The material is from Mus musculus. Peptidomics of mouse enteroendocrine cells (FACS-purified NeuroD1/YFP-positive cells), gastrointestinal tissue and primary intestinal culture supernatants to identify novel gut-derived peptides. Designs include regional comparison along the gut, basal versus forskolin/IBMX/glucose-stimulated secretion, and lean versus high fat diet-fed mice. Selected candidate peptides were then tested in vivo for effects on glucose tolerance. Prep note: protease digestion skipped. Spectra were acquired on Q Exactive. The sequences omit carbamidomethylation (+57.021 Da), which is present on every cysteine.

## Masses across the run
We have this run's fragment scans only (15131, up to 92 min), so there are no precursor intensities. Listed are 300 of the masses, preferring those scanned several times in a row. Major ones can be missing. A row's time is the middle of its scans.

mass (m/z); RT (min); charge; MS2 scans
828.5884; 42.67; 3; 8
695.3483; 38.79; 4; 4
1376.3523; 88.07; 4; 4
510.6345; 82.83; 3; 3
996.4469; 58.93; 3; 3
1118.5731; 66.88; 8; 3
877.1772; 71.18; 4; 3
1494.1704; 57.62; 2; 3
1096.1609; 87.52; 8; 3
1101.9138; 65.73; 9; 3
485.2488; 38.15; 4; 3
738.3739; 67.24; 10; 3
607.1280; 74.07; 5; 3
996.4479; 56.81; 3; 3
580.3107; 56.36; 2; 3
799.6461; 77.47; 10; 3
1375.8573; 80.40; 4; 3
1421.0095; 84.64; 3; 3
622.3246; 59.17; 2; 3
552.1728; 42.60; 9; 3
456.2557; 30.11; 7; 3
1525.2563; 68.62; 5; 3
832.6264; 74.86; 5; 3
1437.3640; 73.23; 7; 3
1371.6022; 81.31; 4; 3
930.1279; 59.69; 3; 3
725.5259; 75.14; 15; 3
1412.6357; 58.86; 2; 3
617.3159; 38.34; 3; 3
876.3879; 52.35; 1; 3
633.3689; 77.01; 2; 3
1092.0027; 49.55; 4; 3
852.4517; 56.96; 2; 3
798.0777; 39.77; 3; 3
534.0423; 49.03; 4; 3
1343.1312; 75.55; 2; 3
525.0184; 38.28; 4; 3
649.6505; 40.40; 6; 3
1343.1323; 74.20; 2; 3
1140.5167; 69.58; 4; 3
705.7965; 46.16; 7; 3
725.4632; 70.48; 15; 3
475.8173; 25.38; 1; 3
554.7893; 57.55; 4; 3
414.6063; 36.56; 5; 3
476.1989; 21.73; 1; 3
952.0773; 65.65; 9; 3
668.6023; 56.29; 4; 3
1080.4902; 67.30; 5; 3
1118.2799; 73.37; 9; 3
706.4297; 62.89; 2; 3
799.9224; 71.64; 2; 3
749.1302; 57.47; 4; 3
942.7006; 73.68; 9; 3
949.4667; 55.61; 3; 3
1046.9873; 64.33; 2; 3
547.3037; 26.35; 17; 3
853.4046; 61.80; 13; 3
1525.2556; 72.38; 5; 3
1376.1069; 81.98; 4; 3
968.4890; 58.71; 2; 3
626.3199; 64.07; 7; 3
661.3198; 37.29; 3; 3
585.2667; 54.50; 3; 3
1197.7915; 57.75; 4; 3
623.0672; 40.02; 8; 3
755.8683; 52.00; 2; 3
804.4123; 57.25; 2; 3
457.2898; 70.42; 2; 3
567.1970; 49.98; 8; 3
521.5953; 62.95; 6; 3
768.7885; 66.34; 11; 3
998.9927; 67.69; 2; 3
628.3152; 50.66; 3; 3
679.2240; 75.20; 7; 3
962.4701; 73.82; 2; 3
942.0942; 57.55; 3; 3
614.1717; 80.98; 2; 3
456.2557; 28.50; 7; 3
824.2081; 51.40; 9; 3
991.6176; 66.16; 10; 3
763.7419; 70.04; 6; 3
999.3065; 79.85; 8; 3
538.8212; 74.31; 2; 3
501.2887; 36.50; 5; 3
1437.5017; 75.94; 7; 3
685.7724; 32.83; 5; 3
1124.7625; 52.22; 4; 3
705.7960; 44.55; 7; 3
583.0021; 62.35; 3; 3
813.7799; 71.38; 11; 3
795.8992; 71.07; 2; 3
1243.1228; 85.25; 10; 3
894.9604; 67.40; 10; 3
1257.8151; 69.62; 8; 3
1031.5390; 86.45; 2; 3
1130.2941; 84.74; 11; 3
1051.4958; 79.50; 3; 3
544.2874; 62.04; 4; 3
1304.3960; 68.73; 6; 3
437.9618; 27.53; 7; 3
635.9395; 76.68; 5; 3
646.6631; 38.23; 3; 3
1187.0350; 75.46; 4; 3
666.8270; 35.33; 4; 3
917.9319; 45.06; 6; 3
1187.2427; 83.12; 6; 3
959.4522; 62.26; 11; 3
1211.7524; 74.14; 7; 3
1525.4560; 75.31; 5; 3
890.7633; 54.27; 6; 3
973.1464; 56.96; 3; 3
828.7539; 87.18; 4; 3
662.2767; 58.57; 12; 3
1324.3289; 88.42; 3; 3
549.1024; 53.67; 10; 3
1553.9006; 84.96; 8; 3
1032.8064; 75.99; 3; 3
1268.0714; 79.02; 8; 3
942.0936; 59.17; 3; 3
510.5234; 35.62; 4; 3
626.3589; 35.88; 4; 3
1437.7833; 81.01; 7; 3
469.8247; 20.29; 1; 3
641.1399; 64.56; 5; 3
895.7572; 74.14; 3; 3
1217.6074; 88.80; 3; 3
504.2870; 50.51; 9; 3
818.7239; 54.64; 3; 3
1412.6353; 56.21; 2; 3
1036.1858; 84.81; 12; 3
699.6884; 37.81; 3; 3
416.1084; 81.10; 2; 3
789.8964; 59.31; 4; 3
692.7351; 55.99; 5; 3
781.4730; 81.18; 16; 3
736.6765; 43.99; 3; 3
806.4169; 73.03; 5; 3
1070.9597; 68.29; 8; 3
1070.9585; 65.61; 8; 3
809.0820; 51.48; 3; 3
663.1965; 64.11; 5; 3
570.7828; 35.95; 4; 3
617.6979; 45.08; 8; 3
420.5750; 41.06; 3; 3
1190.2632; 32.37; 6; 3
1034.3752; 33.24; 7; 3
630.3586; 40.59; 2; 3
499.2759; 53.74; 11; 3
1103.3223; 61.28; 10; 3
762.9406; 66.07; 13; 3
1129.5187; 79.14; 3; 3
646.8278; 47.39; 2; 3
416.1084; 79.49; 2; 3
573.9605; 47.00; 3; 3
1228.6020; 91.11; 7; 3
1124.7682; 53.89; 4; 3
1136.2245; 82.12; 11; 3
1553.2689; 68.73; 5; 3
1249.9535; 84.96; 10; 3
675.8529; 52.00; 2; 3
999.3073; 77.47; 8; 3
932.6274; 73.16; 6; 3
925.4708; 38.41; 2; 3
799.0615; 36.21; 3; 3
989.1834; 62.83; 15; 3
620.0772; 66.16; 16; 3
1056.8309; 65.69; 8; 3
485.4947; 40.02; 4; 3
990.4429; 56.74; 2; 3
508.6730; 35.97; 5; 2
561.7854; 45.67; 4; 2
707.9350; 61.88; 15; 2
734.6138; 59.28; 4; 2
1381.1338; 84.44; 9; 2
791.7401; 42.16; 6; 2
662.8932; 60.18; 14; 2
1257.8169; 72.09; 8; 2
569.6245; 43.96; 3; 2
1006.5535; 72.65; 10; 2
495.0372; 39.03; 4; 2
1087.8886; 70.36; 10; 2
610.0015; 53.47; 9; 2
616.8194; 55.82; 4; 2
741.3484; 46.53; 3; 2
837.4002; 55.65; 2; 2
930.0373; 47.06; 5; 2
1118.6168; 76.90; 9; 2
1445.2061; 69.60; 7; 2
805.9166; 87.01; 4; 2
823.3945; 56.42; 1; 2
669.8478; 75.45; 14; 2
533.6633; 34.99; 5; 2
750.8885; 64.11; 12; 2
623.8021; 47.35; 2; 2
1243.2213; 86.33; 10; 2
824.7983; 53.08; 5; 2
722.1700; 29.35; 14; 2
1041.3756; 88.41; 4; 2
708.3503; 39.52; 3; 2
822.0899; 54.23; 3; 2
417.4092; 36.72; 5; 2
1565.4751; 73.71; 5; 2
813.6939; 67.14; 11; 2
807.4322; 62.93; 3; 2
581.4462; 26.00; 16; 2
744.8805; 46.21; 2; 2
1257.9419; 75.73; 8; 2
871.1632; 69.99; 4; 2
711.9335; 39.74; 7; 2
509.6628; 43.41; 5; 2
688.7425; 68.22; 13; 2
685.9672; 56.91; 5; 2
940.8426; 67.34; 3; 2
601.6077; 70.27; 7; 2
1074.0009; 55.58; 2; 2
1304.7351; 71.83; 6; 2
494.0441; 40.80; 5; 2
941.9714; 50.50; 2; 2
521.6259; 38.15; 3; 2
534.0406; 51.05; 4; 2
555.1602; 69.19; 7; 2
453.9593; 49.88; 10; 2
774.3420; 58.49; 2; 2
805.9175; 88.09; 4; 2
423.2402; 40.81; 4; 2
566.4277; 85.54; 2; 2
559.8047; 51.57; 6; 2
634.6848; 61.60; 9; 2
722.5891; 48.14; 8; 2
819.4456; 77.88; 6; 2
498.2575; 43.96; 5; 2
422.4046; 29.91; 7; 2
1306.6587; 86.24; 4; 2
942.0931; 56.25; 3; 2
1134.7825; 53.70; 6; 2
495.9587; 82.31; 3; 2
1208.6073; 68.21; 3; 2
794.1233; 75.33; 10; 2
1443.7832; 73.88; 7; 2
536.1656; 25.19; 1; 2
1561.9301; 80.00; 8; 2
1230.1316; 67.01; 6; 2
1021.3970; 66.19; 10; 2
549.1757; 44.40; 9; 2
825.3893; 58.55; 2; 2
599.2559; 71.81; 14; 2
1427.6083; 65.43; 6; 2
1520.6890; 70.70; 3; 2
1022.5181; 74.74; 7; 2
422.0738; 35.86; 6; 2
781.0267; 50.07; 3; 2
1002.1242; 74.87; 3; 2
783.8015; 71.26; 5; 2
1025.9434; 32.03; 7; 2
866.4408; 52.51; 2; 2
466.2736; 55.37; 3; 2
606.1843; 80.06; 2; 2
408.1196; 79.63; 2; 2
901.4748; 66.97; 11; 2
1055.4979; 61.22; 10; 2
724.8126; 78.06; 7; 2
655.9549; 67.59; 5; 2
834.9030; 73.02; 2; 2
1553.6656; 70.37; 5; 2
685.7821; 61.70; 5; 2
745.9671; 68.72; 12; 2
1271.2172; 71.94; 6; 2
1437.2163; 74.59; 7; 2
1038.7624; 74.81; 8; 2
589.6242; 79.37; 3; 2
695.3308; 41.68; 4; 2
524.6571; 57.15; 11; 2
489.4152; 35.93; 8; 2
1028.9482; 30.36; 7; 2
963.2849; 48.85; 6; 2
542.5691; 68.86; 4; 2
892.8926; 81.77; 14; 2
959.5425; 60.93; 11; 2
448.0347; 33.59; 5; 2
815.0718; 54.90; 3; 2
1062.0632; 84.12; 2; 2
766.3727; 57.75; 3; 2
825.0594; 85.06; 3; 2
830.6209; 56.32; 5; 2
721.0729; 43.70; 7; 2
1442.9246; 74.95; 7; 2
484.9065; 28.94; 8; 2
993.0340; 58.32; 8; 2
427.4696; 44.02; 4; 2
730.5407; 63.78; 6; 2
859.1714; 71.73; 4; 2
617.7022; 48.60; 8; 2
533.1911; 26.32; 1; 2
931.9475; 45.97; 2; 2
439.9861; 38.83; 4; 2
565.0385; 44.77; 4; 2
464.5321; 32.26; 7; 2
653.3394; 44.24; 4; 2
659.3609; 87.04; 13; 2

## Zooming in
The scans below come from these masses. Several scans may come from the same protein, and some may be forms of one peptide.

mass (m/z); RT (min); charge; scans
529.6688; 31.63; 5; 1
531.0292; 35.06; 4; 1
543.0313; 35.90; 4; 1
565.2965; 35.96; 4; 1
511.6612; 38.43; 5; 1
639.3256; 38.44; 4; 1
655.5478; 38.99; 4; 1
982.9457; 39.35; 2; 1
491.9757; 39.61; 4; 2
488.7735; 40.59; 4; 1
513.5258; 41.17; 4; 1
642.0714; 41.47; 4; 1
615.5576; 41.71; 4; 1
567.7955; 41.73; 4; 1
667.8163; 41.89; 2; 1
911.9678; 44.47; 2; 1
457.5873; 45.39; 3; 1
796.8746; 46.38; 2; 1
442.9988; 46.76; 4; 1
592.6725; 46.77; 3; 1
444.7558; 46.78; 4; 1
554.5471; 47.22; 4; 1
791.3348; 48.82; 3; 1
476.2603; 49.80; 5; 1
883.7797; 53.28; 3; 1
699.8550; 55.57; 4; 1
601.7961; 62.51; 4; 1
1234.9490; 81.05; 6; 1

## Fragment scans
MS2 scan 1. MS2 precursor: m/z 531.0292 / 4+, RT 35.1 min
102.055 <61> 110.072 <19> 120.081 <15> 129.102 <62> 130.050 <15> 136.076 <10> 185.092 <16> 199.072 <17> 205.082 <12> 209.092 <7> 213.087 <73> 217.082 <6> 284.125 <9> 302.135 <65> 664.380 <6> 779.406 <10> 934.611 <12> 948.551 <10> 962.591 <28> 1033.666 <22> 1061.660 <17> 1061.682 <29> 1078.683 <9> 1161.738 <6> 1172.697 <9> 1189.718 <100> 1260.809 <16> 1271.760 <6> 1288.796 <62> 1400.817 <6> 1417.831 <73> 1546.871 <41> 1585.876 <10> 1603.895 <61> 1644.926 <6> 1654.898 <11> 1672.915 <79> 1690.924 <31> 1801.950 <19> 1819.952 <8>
Sequences that fit:
- LKVLRSQHVQVEEGSEPDA 98%
Protein: Gelsolin (Gsn, P13020)
Assignments:
ion	m/z
E immonium	102.06
H immonium	110.07
internal PD-CO	185.09
internal SE-H2O	199.07
y2	205.08
internal PD	213.09
internal SE	217.08
y3-H2O	284.13
y3	302.14
b8	962.59
a9	1033.67
b9	1061.66
b10-NH3	1172.70
b10	1189.72
b11-NH3	1271.76
b11	1288.80
b12	1417.83
b13	1546.87
b14-H2O	1585.88
b14	1603.90
b15-H2O	1672.92
b15	1690.92
b16-H2O	1801.95

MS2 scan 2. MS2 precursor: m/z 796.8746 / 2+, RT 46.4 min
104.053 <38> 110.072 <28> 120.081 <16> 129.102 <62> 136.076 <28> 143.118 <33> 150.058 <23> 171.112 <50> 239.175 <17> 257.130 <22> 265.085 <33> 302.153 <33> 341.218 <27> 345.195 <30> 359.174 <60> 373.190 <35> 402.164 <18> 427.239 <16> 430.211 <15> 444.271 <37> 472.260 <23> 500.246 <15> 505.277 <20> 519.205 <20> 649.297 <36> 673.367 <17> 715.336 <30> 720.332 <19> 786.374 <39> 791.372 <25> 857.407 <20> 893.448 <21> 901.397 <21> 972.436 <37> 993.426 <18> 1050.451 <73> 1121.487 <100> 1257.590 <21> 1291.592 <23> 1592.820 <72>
Sequences that fit:
- VAMGIAGSDAAKNAADM 99%
Protein: Potassium-transporting ATPase alpha chain 1 (Atp4a, Q64436)
Assignments:
ion	m/z
M immonium	104.05
a2	143.12
y1	150.06
b2	171.11
y2	265.09
b3	302.15
b4	359.17
internal AMGI	373.19
b5	472.26
y6	649.30
y7	720.33
y8	791.37
y10	993.43
y11	1050.45
y12	1121.49
y14	1291.59

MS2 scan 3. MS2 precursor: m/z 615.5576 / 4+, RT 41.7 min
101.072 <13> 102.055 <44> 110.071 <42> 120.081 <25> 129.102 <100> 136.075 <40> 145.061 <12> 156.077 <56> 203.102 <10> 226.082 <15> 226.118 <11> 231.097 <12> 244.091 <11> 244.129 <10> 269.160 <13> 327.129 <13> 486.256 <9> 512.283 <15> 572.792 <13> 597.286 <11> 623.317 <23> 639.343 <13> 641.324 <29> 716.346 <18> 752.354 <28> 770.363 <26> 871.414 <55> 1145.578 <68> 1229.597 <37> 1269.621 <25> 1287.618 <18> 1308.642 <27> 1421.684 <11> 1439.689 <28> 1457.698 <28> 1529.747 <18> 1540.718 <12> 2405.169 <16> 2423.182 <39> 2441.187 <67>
Sequences that fit:
- ENTAKIKQCVDSTLTEEDKIH 90%
Protein: ABPA20 (Scgb1b20, E9PWZ2)
Assignments:
ion	m/z
Q immonium	101.07
a1	102.06
H immonium	110.07
y1	156.08
internal TE-CO	203.10
b2-H2O	226.08
internal TE	231.10
b2	244.09
internal DK	244.13
y2	269.16
b3-H2O	327.13
internal EDKI	486.26
y4	512.28
y5-H2O	623.32
b6-H2O	639.34
y5	641.32
y6-H2O	752.35
y6	770.36
y7	871.41
b11-H2O	1269.62
b13-H2O	1457.70

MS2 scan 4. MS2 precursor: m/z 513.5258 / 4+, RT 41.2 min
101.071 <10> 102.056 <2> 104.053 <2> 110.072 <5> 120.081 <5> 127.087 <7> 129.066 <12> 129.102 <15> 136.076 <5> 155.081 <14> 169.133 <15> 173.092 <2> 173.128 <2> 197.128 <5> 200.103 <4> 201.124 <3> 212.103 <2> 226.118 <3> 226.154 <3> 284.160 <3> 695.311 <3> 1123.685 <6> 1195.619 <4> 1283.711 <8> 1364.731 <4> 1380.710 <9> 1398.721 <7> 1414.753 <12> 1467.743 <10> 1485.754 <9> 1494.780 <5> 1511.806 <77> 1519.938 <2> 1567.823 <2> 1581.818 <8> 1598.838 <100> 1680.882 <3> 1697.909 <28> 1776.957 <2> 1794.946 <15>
Sequences that fit:
- GAAGPVSPMCPGRIRHFKI 99%
Protein: Alpha-2-HS-glycoprotein (Ahsg, P29699)
Assignments:
ion	m/z
a2	101.07
M immonium	104.05
H immonium	110.07
F immonium	120.08
internal GP-CO	127.09
b2	129.07
internal GP	155.08
internal PV-CO	169.13
internal PV	197.13
b3	200.10
internal AGP	226.12
internal PVS	284.16
y9	1123.69
y10	1283.71
y11	1414.75
y12-NH3	1494.78
y12	1511.81
y13-NH3	1581.82
y13	1598.84
y14-NH3	1680.88
y14	1697.91
y15-H2O	1776.96
y15	1794.95

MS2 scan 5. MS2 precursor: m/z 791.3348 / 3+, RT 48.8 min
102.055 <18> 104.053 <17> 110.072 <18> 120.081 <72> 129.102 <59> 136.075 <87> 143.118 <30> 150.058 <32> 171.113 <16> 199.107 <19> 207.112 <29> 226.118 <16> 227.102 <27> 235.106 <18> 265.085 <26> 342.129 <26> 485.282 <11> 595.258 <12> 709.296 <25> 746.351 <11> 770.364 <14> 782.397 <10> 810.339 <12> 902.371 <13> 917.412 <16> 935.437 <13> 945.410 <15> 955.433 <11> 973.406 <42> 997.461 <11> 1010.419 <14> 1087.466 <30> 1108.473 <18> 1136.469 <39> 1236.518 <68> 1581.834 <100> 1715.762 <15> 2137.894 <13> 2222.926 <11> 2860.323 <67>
Sequences that fit:
- FSSECKAYYPEDSVNKMADM 90%
Protein: ABPBG27 (Scgb2b27, Q8R1E9)
Assignments:
ion	m/z
E immonium	102.06
M immonium	104.05
F immonium	120.08
Y immonium	136.08
y1	150.06
internal PE-CO	199.11
a2	207.11
internal PE	227.10
b2	235.11
y2	265.09
internal PED	342.13
y5	595.26
y6	709.30
b7	810.34
a8	945.41
b8	973.41
y9	1010.42
a9	1108.47
b9	1136.47
y11	1236.52
y18	2137.89
b19	2222.93

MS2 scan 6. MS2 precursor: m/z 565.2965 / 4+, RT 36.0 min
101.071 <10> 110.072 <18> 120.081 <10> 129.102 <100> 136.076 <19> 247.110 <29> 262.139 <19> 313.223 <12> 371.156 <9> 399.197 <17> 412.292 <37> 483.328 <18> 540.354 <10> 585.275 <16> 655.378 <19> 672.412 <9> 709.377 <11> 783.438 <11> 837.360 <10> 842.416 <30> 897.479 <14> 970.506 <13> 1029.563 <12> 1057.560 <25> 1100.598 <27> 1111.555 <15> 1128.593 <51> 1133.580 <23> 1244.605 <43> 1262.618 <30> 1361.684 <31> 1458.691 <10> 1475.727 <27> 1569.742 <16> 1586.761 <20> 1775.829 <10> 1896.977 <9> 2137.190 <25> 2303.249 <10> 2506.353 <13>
Sequences that fit:
- KAIVAGDQNVEYKGTVWHKD 99%
Protein: Four and a half LIM domains protein 1 (Fhl1, P97447)
Assignments:
ion	m/z
Q immonium	101.07
H immonium	110.07
Y immonium	136.08
y2	262.14
b3	313.22
y3	399.20
b4	412.29
b5	483.33
b6	540.35
y4	585.28
b7	655.38
b8	783.44
y7	842.42
b9	897.48
y8	970.51
y9	1133.58
y10-H2O	1244.61
y10	1262.62
y11	1361.68
y12-NH3	1458.69
y12	1475.73
y13-NH3	1586.76
y15	1775.83

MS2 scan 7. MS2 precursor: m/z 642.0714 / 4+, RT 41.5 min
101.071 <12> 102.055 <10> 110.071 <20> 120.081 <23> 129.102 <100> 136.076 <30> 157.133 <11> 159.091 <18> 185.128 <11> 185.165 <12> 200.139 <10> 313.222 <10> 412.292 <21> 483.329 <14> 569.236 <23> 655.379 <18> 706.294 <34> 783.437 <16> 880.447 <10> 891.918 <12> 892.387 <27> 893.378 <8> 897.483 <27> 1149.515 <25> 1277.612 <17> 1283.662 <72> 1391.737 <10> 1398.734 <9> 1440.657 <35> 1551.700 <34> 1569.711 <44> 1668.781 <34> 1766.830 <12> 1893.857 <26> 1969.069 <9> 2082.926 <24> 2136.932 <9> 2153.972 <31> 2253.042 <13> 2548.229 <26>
Compared with scan 6, this peptide measures about 307.10 Da heavier. Recurring here: that scan's b3, b4, b5, b7, b8 and b9. Moved by the same mass: that scan's y2 to 569.24 (y4 here), y3 to 706.29 (y5 here), y4 to 892.39 (y6 here), y7 to 1149.52 (y9 here), y8 to 1277.61 (y10 here).
Sequences that fit:
- KAIVAGDQNVEYKGTVWHKDCF 99%
Protein: Four and a half LIM domains protein 1 (Fhl1, P97447)
Assignments:
ion	m/z
Q immonium	101.07
E immonium	102.06
H immonium	110.07
F immonium	120.08
Y immonium	136.08
internal AI-CO	157.13
W immonium	159.09
internal AI	185.13
b2	200.14
b3	313.22
b4	412.29
b5	483.33
y4	569.24
b7	655.38
y5	706.29
b8	783.44
b9-NH3	880.45
y14++	891.92
y6	892.39
b9	897.48
y9	1149.52
y10	1277.61
b13-H2O	1398.73
y11	1440.66
y12-H2O	1551.70
y12	1569.71
y13	1668.78
y15-NH3	1893.86
y17	2082.93
y18-NH3	2136.93
y18	2153.97
y19	2253.04

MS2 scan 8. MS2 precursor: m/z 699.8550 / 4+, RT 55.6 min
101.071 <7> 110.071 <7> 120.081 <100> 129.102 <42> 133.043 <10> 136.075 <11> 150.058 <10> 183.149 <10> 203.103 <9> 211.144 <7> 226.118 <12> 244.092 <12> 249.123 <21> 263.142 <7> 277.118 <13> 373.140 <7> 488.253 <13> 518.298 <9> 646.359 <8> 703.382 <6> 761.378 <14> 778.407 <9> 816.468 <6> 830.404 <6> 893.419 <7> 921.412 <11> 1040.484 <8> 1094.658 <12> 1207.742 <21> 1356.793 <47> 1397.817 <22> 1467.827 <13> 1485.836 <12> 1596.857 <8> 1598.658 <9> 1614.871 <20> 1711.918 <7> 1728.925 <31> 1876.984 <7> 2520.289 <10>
Sequences that fit:
- FEKIQDCFNEEPLTTKLKSPQIM 99%
Protein: ABPBG27 (Scgb2b27, Q8R1E9)
Assignments:
ion	m/z
Q immonium	101.07
F immonium	120.08
C(cam) immonium	133.04
y1	150.06
internal PL-CO	183.15
internal TT	203.10
internal PL	211.14
internal PQ	226.12
internal QD	244.09
a2	249.12
y2	263.14
b2	277.12
y4	488.25
b4	518.30
b5	646.36
y6	703.38
b6	761.38
y7	816.47
a7	893.42
b7	921.41
y12	1356.79
y13-H2O	1467.83
y13	1485.84
y14-H2O	1596.86
y14	1614.87
y15-NH3	1711.92
y15	1728.93
y21	2520.29

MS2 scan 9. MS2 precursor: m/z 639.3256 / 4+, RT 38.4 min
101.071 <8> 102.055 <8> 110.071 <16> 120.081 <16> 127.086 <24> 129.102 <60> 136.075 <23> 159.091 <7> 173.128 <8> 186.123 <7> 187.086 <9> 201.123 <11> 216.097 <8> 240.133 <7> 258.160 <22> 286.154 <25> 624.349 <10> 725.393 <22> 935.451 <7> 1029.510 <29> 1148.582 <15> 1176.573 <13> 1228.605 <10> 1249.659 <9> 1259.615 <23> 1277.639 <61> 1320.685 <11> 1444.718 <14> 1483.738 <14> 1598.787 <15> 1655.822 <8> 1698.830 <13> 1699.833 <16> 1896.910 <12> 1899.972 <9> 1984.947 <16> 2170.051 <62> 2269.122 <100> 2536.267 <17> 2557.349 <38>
Sequences that fit:
- VWVGKDSQEEEKTEALTSAKRY 90%
Protein: Gelsolin (Gsn, P13020)
Assignments:
ion	m/z
Q immonium	101.07
E immonium	102.06
Y immonium	136.08
W immonium	159.09
internal GK	186.12
internal SQ	216.10
a2	258.16
b2	286.15
y5	624.35
y6	725.39
y16++	935.45
b9	1029.51
p++	1277.64
y17	1984.95
y19	2170.05
y20	2269.12

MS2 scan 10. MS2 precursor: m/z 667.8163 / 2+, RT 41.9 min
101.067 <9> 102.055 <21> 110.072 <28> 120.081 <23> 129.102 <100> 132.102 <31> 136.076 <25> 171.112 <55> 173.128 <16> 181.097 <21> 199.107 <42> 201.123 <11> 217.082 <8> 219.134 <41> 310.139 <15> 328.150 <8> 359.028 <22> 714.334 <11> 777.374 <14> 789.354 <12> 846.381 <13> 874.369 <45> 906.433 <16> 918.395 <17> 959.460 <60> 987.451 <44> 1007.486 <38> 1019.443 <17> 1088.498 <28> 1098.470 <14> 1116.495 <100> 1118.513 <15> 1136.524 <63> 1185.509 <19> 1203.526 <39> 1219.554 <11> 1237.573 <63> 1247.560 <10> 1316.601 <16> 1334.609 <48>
Sequences that fit:
- PTETERCIESL 99%
Protein: Protein S100-A11 (S100a11, P50543)
Assignments:
ion	m/z
E immonium	102.06
y1	132.10
a2	171.11
b2-H2O	181.10
b2	199.11
y2-H2O	201.12
internal ES	217.08
y2	219.13
b3-H2O	310.14
b3	328.15
b6	714.33
a7	846.38
b7	874.37
y7	906.43
a8	959.46
b8	987.45
y8	1007.49
a9	1088.50
b9	1116.50
y9-H2O	1118.51
y9	1136.52
b10-H2O	1185.51
b10	1203.53
y10-H2O	1219.55
y10	1237.57

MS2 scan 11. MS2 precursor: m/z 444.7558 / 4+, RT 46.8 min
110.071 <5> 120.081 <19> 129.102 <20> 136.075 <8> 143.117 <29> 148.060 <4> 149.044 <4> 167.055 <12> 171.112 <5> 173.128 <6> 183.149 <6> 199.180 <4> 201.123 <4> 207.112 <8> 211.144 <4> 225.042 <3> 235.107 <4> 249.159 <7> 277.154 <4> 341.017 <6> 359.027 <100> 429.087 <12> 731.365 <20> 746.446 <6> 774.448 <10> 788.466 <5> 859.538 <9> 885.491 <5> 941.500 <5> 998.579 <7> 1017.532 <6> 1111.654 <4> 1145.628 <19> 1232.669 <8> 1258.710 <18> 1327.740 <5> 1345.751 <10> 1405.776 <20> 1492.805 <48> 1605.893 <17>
Sequences that fit:
- GLISFIKQQRDTKLE 99%
Protein: Glucose-6-phosphate isomerase (Gpi, P06745)
Assignments:
ion	m/z
F immonium	120.08
a2	143.12
y1	148.06
b2	171.11
y8	1017.53
y9	1145.63
y10	1258.71
y11	1405.78
y12	1492.81
y13	1605.89

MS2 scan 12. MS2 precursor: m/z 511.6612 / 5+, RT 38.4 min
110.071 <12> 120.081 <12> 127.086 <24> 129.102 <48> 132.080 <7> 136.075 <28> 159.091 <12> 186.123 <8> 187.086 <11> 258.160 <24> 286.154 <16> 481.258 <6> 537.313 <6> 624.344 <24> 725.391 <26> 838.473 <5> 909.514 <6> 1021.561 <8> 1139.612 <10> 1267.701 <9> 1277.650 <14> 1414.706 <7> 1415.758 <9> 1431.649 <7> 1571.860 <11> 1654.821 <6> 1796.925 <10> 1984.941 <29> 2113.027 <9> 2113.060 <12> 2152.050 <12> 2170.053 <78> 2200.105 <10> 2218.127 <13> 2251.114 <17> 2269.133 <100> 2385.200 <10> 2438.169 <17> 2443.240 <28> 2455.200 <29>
Same neutral mass as scan 9, in a different charge state and at about the same time. Shared peaks include scan 9's b2, y5, y6, y17, y19 and y20.
Sequences that fit:
- VWVGKDSQEEEKTEALTSAKRY 99%
Protein: Gelsolin (Gsn, P13020)
Assignments:
ion	m/z
Y immonium	136.08
W immonium	159.09
internal GK	186.12
a2	258.16
b2	286.15
y4	537.31
y5	624.34
y6	725.39
y7	838.47
y8	909.51
y10	1139.61
y11	1267.70
y14	1654.82
y17	1984.94
y18	2113.03
y19-H2O	2152.05
y19	2170.05
y20-H2O	2251.11
y20	2269.13
y21-NH3	2438.17
y21	2455.20

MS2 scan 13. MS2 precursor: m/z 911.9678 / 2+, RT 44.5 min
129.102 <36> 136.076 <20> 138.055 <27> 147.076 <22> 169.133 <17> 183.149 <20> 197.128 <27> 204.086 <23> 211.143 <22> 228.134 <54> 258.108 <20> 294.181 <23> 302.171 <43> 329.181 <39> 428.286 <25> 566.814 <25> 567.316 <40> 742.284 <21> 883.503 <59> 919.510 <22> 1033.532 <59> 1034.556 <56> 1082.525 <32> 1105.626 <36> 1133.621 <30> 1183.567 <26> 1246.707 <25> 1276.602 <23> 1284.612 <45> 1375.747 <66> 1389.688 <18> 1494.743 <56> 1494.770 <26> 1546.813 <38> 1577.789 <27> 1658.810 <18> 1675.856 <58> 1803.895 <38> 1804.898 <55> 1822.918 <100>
Sequences that fit:
- INTPLTTSSGNLHGQPVS 90%
Protein: Arginase-1 (Arg1, Q61176)
Assignments:
ion	m/z
b2	228.13
y3	302.17
b3	329.18
y11	1082.53
y12	1183.57
y13	1284.61
y15	1494.74
y16-H2O	1577.79
p	1822.92

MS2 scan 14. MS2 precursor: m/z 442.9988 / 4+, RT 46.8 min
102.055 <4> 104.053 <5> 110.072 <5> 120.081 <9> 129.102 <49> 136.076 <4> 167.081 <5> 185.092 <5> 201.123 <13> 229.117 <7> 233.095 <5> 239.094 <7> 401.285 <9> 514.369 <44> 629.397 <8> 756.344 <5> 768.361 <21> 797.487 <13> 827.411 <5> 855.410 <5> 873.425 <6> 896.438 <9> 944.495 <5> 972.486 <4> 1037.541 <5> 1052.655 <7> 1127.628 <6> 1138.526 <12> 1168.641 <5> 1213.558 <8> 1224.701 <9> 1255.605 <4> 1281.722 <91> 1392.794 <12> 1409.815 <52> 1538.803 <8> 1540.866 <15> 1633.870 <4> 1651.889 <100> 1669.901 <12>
Sequences that fit:
- VEMKGGDRVPADIRIL 99%
Protein: Potassium-transporting ATPase alpha chain 1 (Atp4a, Q64436)
Assignments:
ion	m/z
E immonium	102.06
M immonium	104.05
a2	201.12
b2	229.12
y3	401.29
y4	514.37
y5	629.40
y7	797.49
b8-H2O	855.41
b8	873.43
a9	944.50
b9	972.49
y9	1052.66
y11	1224.70
b12	1255.61
y12	1281.72
y13-NH3	1392.79
y13	1409.82
y14	1540.87
y15-H2O	1651.89
y15	1669.90

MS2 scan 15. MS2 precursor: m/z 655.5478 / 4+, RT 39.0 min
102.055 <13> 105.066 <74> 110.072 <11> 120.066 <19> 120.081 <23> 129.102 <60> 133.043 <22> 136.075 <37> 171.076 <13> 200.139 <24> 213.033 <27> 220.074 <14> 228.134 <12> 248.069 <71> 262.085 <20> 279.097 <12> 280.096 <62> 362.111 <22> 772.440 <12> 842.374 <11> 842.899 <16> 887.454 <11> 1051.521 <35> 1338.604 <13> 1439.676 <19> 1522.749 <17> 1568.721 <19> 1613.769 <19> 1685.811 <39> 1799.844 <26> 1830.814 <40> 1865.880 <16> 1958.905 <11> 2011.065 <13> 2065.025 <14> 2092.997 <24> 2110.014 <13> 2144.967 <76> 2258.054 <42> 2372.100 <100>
Sequences that fit:
- SCNLGEKFDETTADGRKTETVCT 99%
Protein: Fatty acid-binding protein 5 (Fabp5, Q05816)
Assignments:
ion	m/z
y1-H2O	102.06
y1	120.07
F immonium	120.08
C(cam) immonium	133.04
internal NL-CO	200.14
a2	220.07
internal NL	228.13
b2	248.07
y2-H2O	262.09
y2	280.10
b3	362.11
y15++	842.37
y9	1051.52
y13	1439.68
y14	1568.72
y16	1830.81
y17	1958.91
y19	2144.97
y20	2258.05
y21	2372.10

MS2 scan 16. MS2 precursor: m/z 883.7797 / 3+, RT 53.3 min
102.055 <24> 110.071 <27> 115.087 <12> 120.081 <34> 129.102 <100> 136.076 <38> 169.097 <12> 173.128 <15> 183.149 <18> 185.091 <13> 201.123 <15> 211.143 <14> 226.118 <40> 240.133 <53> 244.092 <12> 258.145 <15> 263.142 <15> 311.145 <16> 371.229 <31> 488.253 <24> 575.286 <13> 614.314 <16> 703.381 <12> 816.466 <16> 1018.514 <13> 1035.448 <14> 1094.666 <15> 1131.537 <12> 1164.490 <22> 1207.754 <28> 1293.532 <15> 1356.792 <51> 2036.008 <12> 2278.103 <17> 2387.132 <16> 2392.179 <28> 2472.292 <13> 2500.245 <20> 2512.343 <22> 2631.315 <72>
Against scan 8, this peptide measures about 147.07 Da lighter. The peaks in common include scan 8's y2, y4, y6, y7 and y12. Shifted by that mass: scan 8's b4 to 371.23 (b3 here), b6 to 614.31 (b5 here).
Sequences that fit:
- EKIQDCFNEEPLTTKLKSPQIM 99%
Protein: ABPBG27 (Scgb2b27, Q8R1E9)
Assignments:
ion	m/z
a1	102.06
F immonium	120.08
internal PL-CO	183.15
internal SP	185.09
internal PL	211.14
internal PQ	226.12
b2-H2O	240.13
internal QD	244.09
b2	258.15
y2	263.14
b3	371.23
y4	488.25
y5	575.29
b5	614.31
y6	703.38
y7	816.47
y17++	1018.51
b8	1035.45
y19-NH3++	1131.54
b9	1164.49
b10	1293.53
y12	1356.79
y17	2036.01
y20	2392.18
a21	2472.29
b21	2500.25

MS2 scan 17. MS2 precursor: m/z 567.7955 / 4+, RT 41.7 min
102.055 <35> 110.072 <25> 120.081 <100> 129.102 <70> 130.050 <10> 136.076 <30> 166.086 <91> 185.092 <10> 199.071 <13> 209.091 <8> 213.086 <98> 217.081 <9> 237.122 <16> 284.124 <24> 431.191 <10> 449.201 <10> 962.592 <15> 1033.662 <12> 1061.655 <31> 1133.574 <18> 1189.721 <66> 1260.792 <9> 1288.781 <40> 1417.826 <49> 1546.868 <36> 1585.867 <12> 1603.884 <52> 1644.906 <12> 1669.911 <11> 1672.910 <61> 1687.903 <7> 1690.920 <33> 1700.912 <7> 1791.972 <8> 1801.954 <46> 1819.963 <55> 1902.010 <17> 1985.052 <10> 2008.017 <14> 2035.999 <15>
Relative to scan 1, the neutral mass is about 147.07 Da heavier. Shared peaks include scan 1's b8, b9, b10, b11, b12, b13, b14 and b15. Shifted by that mass: that scan's y3 to 449.20 (y4 here).
Sequences that fit:
- LKVLRSQHVQVEEGSEPDAF 98%
Protein: Gelsolin (Gsn, P13020)
Assignments:
ion	m/z
E immonium	102.06
H immonium	110.07
F immonium	120.08
y1	166.09
internal PD-CO	185.09
internal SE-H2O	199.07
internal PD	213.09
internal SE	217.08
y2	237.12
internal PDA	284.12
y4-H2O	431.19
y4	449.20
b8	962.59
a9	1033.66
b9	1061.66
b10	1189.72
a11	1260.79
b11	1288.78
b12	1417.83
b13	1546.87
b14-H2O	1585.87
b14	1603.88
b15-H2O	1672.91
b15	1690.92
a16	1791.97
b16-H2O	1801.95
b16	1819.96

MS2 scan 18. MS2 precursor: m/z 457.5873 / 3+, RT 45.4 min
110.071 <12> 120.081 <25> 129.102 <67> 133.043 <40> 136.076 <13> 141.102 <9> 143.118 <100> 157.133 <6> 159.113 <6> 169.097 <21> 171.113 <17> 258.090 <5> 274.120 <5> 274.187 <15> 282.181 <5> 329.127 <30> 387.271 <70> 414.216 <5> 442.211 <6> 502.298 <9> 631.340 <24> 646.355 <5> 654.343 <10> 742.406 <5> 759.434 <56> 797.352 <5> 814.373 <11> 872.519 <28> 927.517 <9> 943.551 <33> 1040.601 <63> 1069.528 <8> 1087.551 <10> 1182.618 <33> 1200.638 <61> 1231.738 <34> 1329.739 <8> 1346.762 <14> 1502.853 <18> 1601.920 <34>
Sequences that fit:
- GICPAIKEDVRL 99%
Protein: ABPA20 (Scgb1b20, E9PWZ2)
Assignments:
ion	m/z
C(cam) immonium	133.04
internal PA-CO	141.10
a2	143.12
internal PA	169.10
b2	171.11
internal CP	258.09
internal IC	274.12
internal PAI	282.18
internal CPA	329.13
y3	387.27
internal ICPA	442.21
y4	502.30
y5	631.34
internal PAIKED	654.34
y6-NH3	742.41
y6	759.43
y7	872.52
y8	943.55
y9	1040.60
y10-H2O	1182.62
y10	1200.64

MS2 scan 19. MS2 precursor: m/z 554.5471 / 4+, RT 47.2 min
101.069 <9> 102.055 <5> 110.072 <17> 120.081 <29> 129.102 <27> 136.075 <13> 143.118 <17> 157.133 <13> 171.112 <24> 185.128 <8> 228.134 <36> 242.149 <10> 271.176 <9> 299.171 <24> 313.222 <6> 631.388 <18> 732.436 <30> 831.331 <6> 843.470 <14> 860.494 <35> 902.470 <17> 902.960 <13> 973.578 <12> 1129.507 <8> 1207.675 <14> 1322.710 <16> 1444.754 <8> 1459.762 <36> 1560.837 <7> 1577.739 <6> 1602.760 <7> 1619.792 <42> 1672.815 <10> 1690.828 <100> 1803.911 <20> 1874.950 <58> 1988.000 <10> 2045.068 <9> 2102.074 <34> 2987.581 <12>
Sequences that fit:
- IGGLAIACHDSFIQTSQKRI 99%
Protein: Protein S100-A11 (S100a11, P50543)
Assignments:
ion	m/z
H immonium	110.07
F immonium	120.08
a2	143.12
internal LA-CO	157.13
b2	171.11
internal LA	185.13
b3	228.13
internal IQ	242.15
y2-NH3	271.18
internal GGLA	299.17
y5	631.39
y6	732.44
y7-NH3	843.47
y7	860.49
y8	973.58
y10	1207.68
y11	1322.71
y12	1459.76
y13-NH3	1602.76
y13	1619.79
y14-H2O	1672.82
y14	1690.83
y15	1803.91
y16	1874.95
y18	2045.07
y19	2102.07

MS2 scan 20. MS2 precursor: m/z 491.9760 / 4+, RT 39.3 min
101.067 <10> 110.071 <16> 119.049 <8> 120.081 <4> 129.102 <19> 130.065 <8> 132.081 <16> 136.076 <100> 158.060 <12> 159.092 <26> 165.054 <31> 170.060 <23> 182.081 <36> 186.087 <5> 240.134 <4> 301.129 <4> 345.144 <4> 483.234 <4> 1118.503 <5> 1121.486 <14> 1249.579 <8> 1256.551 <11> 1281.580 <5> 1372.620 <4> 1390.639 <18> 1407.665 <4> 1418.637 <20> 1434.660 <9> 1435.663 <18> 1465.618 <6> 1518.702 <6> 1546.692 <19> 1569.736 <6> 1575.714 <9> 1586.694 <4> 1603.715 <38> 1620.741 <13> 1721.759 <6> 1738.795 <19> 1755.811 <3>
Sequences that fit:
- WGQKPWSQHYHQGYY 90%
Protein: Heterogeneous nuclear ribonucleoprotein U (Hnrnpu, Q8VEK3)
Assignments:
ion	m/z
H immonium	110.07
Y immonium	136.08
W immonium	159.09
y1	182.08
internal GQ	186.09
internal HY	301.13
y2	345.14
b4-NH3	483.23
b10-NH3	1281.58
a11	1407.67
b11-NH3	1418.64
b11	1435.66
y11	1465.62
b12-NH3	1546.69
y12-H2O	1575.71
b13-NH3	1603.72
b13	1620.74

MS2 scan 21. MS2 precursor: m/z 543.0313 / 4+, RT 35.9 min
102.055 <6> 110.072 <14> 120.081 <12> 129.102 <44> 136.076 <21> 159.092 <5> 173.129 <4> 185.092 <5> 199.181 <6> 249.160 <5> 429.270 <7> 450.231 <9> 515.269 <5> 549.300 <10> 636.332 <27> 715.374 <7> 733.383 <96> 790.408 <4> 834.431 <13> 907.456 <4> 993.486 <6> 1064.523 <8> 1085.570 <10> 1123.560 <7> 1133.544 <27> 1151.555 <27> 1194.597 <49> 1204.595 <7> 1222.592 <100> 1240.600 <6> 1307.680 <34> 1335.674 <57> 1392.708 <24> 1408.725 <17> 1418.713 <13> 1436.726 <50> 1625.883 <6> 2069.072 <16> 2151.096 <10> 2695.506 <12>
Sequences that fit:
- RSGGSRSFSAASAITPSVSRTS 90%
Protein: Keratin, type II cytoskeletal 5 (Krt5, Q922U2) (or a close relative)
Assignments:
ion	m/z
F immonium	120.08
internal PS	185.09
y4	450.23
y5	549.30
y6	636.33
y7-H2O	715.37
y7	733.38
y8	834.43
b10	993.49
b11	1064.52
a12	1123.56
b12-H2O	1133.54
b12	1151.56
a13	1194.60
b13	1222.59
a14	1307.68
b14	1335.67
a15	1408.73
b15-H2O	1418.71
b15	1436.73

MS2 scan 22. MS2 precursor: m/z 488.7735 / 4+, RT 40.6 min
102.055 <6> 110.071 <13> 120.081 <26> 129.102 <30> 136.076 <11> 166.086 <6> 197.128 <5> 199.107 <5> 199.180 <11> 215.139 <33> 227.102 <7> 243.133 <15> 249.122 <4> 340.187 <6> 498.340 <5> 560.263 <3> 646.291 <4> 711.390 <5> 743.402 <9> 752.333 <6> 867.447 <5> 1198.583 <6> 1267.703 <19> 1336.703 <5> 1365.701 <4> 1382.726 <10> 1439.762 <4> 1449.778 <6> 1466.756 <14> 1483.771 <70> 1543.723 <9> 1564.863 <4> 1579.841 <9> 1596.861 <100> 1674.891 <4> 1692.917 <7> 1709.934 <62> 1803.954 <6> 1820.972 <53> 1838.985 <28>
Sequences that fit:
- IEIITDRQSGKKRGFGF 99%
Protein: Heterogeneous nuclear ribonucleoproteins A2/B1 (Hnrnpa2b1, O88569)
Assignments:
ion	m/z
E immonium	102.06
F immonium	120.08
y1	166.09
a2	215.14
b2	243.13
y6	711.39
y11	1267.70
y12-NH3	1365.70
y12	1382.73
y13-NH3	1466.76
y13	1483.77
y14-NH3	1579.84
y14	1596.86
y15-NH3	1692.92
y15	1709.93
y16-H2O	1820.97
y16	1838.99

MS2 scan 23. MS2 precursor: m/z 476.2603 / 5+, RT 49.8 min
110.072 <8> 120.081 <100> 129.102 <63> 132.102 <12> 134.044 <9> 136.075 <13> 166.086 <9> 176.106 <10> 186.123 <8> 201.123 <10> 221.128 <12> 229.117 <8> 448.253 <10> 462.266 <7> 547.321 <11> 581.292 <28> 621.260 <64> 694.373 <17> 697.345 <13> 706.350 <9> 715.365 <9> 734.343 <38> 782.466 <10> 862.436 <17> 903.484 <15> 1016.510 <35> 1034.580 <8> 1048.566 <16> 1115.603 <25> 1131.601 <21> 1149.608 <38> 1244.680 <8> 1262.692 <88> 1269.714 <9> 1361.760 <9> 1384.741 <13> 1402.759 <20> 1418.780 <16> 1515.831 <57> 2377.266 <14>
Sequences that fit:
- FTKNQKDPGVLDRMMKKLDL 90%
Protein: Protein S100-A11 (S100a11, P50543)
Assignments:
ion	m/z
F immonium	120.08
y1	132.10
a2	221.13
y2-H2O	229.12
b7	862.44
b9	1016.51
y8	1034.58
y9-H2O	1131.60
y9	1149.61
y10-H2O	1244.68
y10	1262.69
y11	1361.76
y12	1418.78
y13	1515.83
p	2377.27

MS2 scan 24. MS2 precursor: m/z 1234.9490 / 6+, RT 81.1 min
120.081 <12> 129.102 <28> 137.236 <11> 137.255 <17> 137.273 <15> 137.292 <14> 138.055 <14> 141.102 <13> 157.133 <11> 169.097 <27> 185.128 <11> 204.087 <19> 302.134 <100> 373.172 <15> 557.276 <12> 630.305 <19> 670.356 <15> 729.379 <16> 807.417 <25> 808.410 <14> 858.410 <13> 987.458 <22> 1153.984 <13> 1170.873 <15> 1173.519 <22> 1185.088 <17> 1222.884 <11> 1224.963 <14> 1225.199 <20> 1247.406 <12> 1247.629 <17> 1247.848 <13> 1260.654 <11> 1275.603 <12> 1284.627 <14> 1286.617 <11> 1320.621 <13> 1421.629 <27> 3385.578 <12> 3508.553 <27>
Sequences that fit: no peptide assigned

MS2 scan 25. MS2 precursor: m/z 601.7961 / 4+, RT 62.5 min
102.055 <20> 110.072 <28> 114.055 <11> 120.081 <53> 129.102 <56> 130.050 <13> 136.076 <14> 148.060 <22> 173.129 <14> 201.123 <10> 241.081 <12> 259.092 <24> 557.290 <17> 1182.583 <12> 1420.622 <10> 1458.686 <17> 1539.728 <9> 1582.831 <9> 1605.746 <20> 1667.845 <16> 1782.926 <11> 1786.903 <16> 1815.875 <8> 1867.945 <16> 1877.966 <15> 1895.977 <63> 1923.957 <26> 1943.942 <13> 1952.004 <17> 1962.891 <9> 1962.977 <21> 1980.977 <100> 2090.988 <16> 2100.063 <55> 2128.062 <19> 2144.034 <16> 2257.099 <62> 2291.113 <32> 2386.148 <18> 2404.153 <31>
Sequences that fit:
- [Acetyl]-ASLKDLEGKWRLMESHGFEE 99%
Protein: Fatty acid-binding protein 5 (Fabp5, Q05816)
Assignments:
ion	m/z
E immonium	102.06
H immonium	110.07
b1	114.06
F immonium	120.08
y1-H2O	130.05
y1	148.06
internal SL-CO	173.13
internal SL	201.12
y2-H2O	259.09
b5	557.29
y11	1420.62
y13	1605.75
b15	1786.90
a16	1895.98
b16	1923.96
y16	1962.89
b17-H2O	1962.98
b17	1980.98
y17	2090.99
a18	2100.06
b18	2128.06
b19	2257.10
y19	2291.11
p	2404.15

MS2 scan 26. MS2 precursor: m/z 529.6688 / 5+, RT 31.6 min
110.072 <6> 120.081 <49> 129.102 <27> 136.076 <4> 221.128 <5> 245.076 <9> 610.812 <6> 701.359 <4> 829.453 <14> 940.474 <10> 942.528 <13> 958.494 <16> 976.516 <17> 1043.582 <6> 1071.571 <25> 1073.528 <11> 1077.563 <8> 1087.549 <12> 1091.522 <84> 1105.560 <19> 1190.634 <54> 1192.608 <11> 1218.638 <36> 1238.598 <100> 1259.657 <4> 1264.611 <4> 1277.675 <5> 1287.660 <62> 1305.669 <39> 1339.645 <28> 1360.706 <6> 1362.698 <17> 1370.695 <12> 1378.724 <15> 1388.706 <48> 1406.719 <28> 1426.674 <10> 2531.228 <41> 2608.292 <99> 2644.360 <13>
Sequences that fit:
- IARMKARDEFSTFGTRKEEKED 90%
Protein: Calcium homeostasis endoplasmic reticulum protein (Cherp, Q8CGZ0)
Assignments:
ion	m/z
F immonium	120.08
y2-H2O	245.08
b8	942.53
a9	1043.58
b9	1071.57
y9-H2O	1073.53
y9	1091.52
b10	1218.64
y10	1238.60
a11	1277.68
b11-H2O	1287.66
b11	1305.67
y11	1339.65
a12	1378.72
b12-H2O	1388.71
b12	1406.72
y12	1426.67
y21	2531.23

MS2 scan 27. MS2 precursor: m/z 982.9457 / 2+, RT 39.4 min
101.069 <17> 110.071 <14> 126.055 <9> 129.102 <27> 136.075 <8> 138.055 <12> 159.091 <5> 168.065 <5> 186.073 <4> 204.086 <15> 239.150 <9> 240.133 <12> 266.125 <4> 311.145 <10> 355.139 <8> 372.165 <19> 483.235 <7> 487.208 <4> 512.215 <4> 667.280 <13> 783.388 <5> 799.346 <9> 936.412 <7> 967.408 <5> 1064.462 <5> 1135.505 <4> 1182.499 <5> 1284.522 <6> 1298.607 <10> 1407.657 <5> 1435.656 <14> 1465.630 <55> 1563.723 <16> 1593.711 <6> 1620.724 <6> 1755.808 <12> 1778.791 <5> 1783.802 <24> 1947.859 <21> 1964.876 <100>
The same neutral mass as scan 20, in a different charge state and at about the same time. Recurring here: scan 20's b11, b13 and y11.
Sequences that fit:
- WGQKPWSQHYHQGYY 99%
Protein: Heterogeneous nuclear ribonucleoprotein U (Hnrnpu, Q8VEK3)
Assignments:
ion	m/z
Q immonium	101.07
H immonium	110.07
Y immonium	136.08
W immonium	159.09
internal QH	266.13
b3-NH3	355.14
b3	372.17
b4-NH3	483.24
y4-H2O	512.22
y5	667.28
b6	783.39
internal PWSQHY	799.35
y7	967.41
y9	1182.50
b10	1298.61
a11	1407.66
b11	1435.66
y11	1465.63
b12	1563.72
y12	1593.71
b13	1620.72
a14	1755.81
y14	1778.79
b14	1783.80
p	1964.88

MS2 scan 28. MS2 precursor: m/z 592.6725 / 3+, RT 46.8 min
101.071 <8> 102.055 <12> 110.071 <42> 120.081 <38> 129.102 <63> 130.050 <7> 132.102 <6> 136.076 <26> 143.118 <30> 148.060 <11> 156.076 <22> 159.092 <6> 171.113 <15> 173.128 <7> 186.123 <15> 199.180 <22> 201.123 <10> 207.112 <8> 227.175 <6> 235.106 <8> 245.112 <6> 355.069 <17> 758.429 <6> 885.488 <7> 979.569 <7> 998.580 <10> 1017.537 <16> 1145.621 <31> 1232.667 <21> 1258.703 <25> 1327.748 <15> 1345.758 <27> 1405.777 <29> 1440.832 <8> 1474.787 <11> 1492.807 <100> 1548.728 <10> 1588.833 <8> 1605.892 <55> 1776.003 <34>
The same neutral mass as scan 11, in a different charge state and at about the same time. Recurring here: scan 11's b2, y1, y8, y9, y10, y11, y12 and y13.
Sequences that fit:
- GLISFIKQQRDTKLE 99%
Protein: Glucose-6-phosphate isomerase (Gpi, P06745)
Assignments:
ion	m/z
Q immonium	101.07
E immonium	102.06
F immonium	120.08
y1-H2O	130.05
a2	143.12
y1	148.06
b2	171.11
internal IS-CO	173.13
internal LI-CO	199.18
internal IS	201.12
internal SF-CO	207.11
internal LI	227.18
internal SF	235.11
b13++	758.43
y8	1017.54
y9	1145.62
y10	1258.70
y11	1405.78
y12-H2O	1474.79
y12	1492.81
y13	1605.89
p	1776.00

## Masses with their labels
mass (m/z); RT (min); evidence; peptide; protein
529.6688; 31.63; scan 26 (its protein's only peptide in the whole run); IARMKARDEFSTFGTRKEEKED; Cherp (rests on one peptide)
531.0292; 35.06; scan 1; LKVLRSQHVQVEEGSEPDA; Gsn
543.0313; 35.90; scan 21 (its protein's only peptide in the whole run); RSGGSRSFSAASAITPSVSRTS; Krt5 (or a close relative) (rests on one peptide)
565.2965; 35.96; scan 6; KAIVAGDQNVEYKGTVWHKD; Fhl1
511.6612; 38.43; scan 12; VWVGKDSQEEEKTEALTSAKRY; Gsn
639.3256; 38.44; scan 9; VWVGKDSQEEEKTEALTSAKRY; Gsn
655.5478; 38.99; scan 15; SCNLGEKFDETTADGRKTETVCT; Fabp5
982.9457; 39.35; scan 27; WGQKPWSQHYHQGYY; Hnrnpu
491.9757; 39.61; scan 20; WGQKPWSQHYHQGYY; Hnrnpu
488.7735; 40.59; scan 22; IEIITDRQSGKKRGFGF; Hnrnpa2b1
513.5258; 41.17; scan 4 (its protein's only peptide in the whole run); GAAGPVSPMCPGRIRHFKI; Ahsg (rests on one peptide)
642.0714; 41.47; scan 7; KAIVAGDQNVEYKGTVWHKDCF; Fhl1
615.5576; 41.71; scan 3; ENTAKIKQCVDSTLTEEDKIH; Scgb1b20
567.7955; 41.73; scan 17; LKVLRSQHVQVEEGSEPDAF; Gsn
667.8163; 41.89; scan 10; PTETERCIESL; S100a11
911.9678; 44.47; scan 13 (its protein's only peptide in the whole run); INTPLTTSSGNLHGQPVS; Arg1 (rests on one peptide)
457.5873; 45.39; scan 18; GICPAIKEDVRL; Scgb1b20
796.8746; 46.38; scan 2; VAMGIAGSDAAKNAADM; Atp4a
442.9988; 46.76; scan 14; VEMKGGDRVPADIRIL; Atp4a
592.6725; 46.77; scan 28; GLISFIKQQRDTKLE; Gpi
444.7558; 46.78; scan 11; GLISFIKQQRDTKLE; Gpi
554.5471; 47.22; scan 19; IGGLAIACHDSFIQTSQKRI; S100a11
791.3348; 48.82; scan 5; FSSECKAYYPEDSVNKMADM; Scgb2b27
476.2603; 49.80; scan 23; FTKNQKDPGVLDRMMKKLDL; S100a11
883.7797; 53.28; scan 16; EKIQDCFNEEPLTTKLKSPQIM; Scgb2b27
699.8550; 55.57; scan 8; FEKIQDCFNEEPLTTKLKSPQIM; Scgb2b27
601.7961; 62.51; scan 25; [Acetyl]-ASLKDLEGKWRLMESHGFEE; Fabp5
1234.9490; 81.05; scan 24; unlabelled; -

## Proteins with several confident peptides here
- Scans 1, 9, 12 and 17: 3 peptides of Gelsolin (Gsn, P13020). These scans cover residues 620-639 and 707-728 of its 780 residues.
- Scans 2 and 14: 2 peptides of Potassium-transporting ATPase alpha chain 1 (Atp4a, Q64436). These scans cover residues 201-216 and 742-758 of its 1034 residues.
- Scans 3 and 18: 2 peptides of ABPA20 (Scgb1b20, E9PWZ2). These scans cover residues 24-35 and 59-79 of its 93 residues.
- Scans 5, 8 and 16: 3 peptides of ABPBG27 (Scgb2b27, Q8R1E9). These scans cover residues 59-81 and 86-105 of its 112 residues.
- Scans 6 and 7: 2 peptides of Four and a half LIM domains protein 1 (Fhl1, P97447). These scans cover residues 106-127 of its 280 residues.
- Scans 10, 19 and 23: 3 peptides of Protein S100-A11 (S100a11, P50543). These scans cover residues 2-12, 45-64 and 79-98 of its 98 residues.
- Scans 15 and 25: 2 peptides of Fatty acid-binding protein 5 (Fabp5, Q05816). These scans cover residues 2-21 and 66-88 of its 135 residues.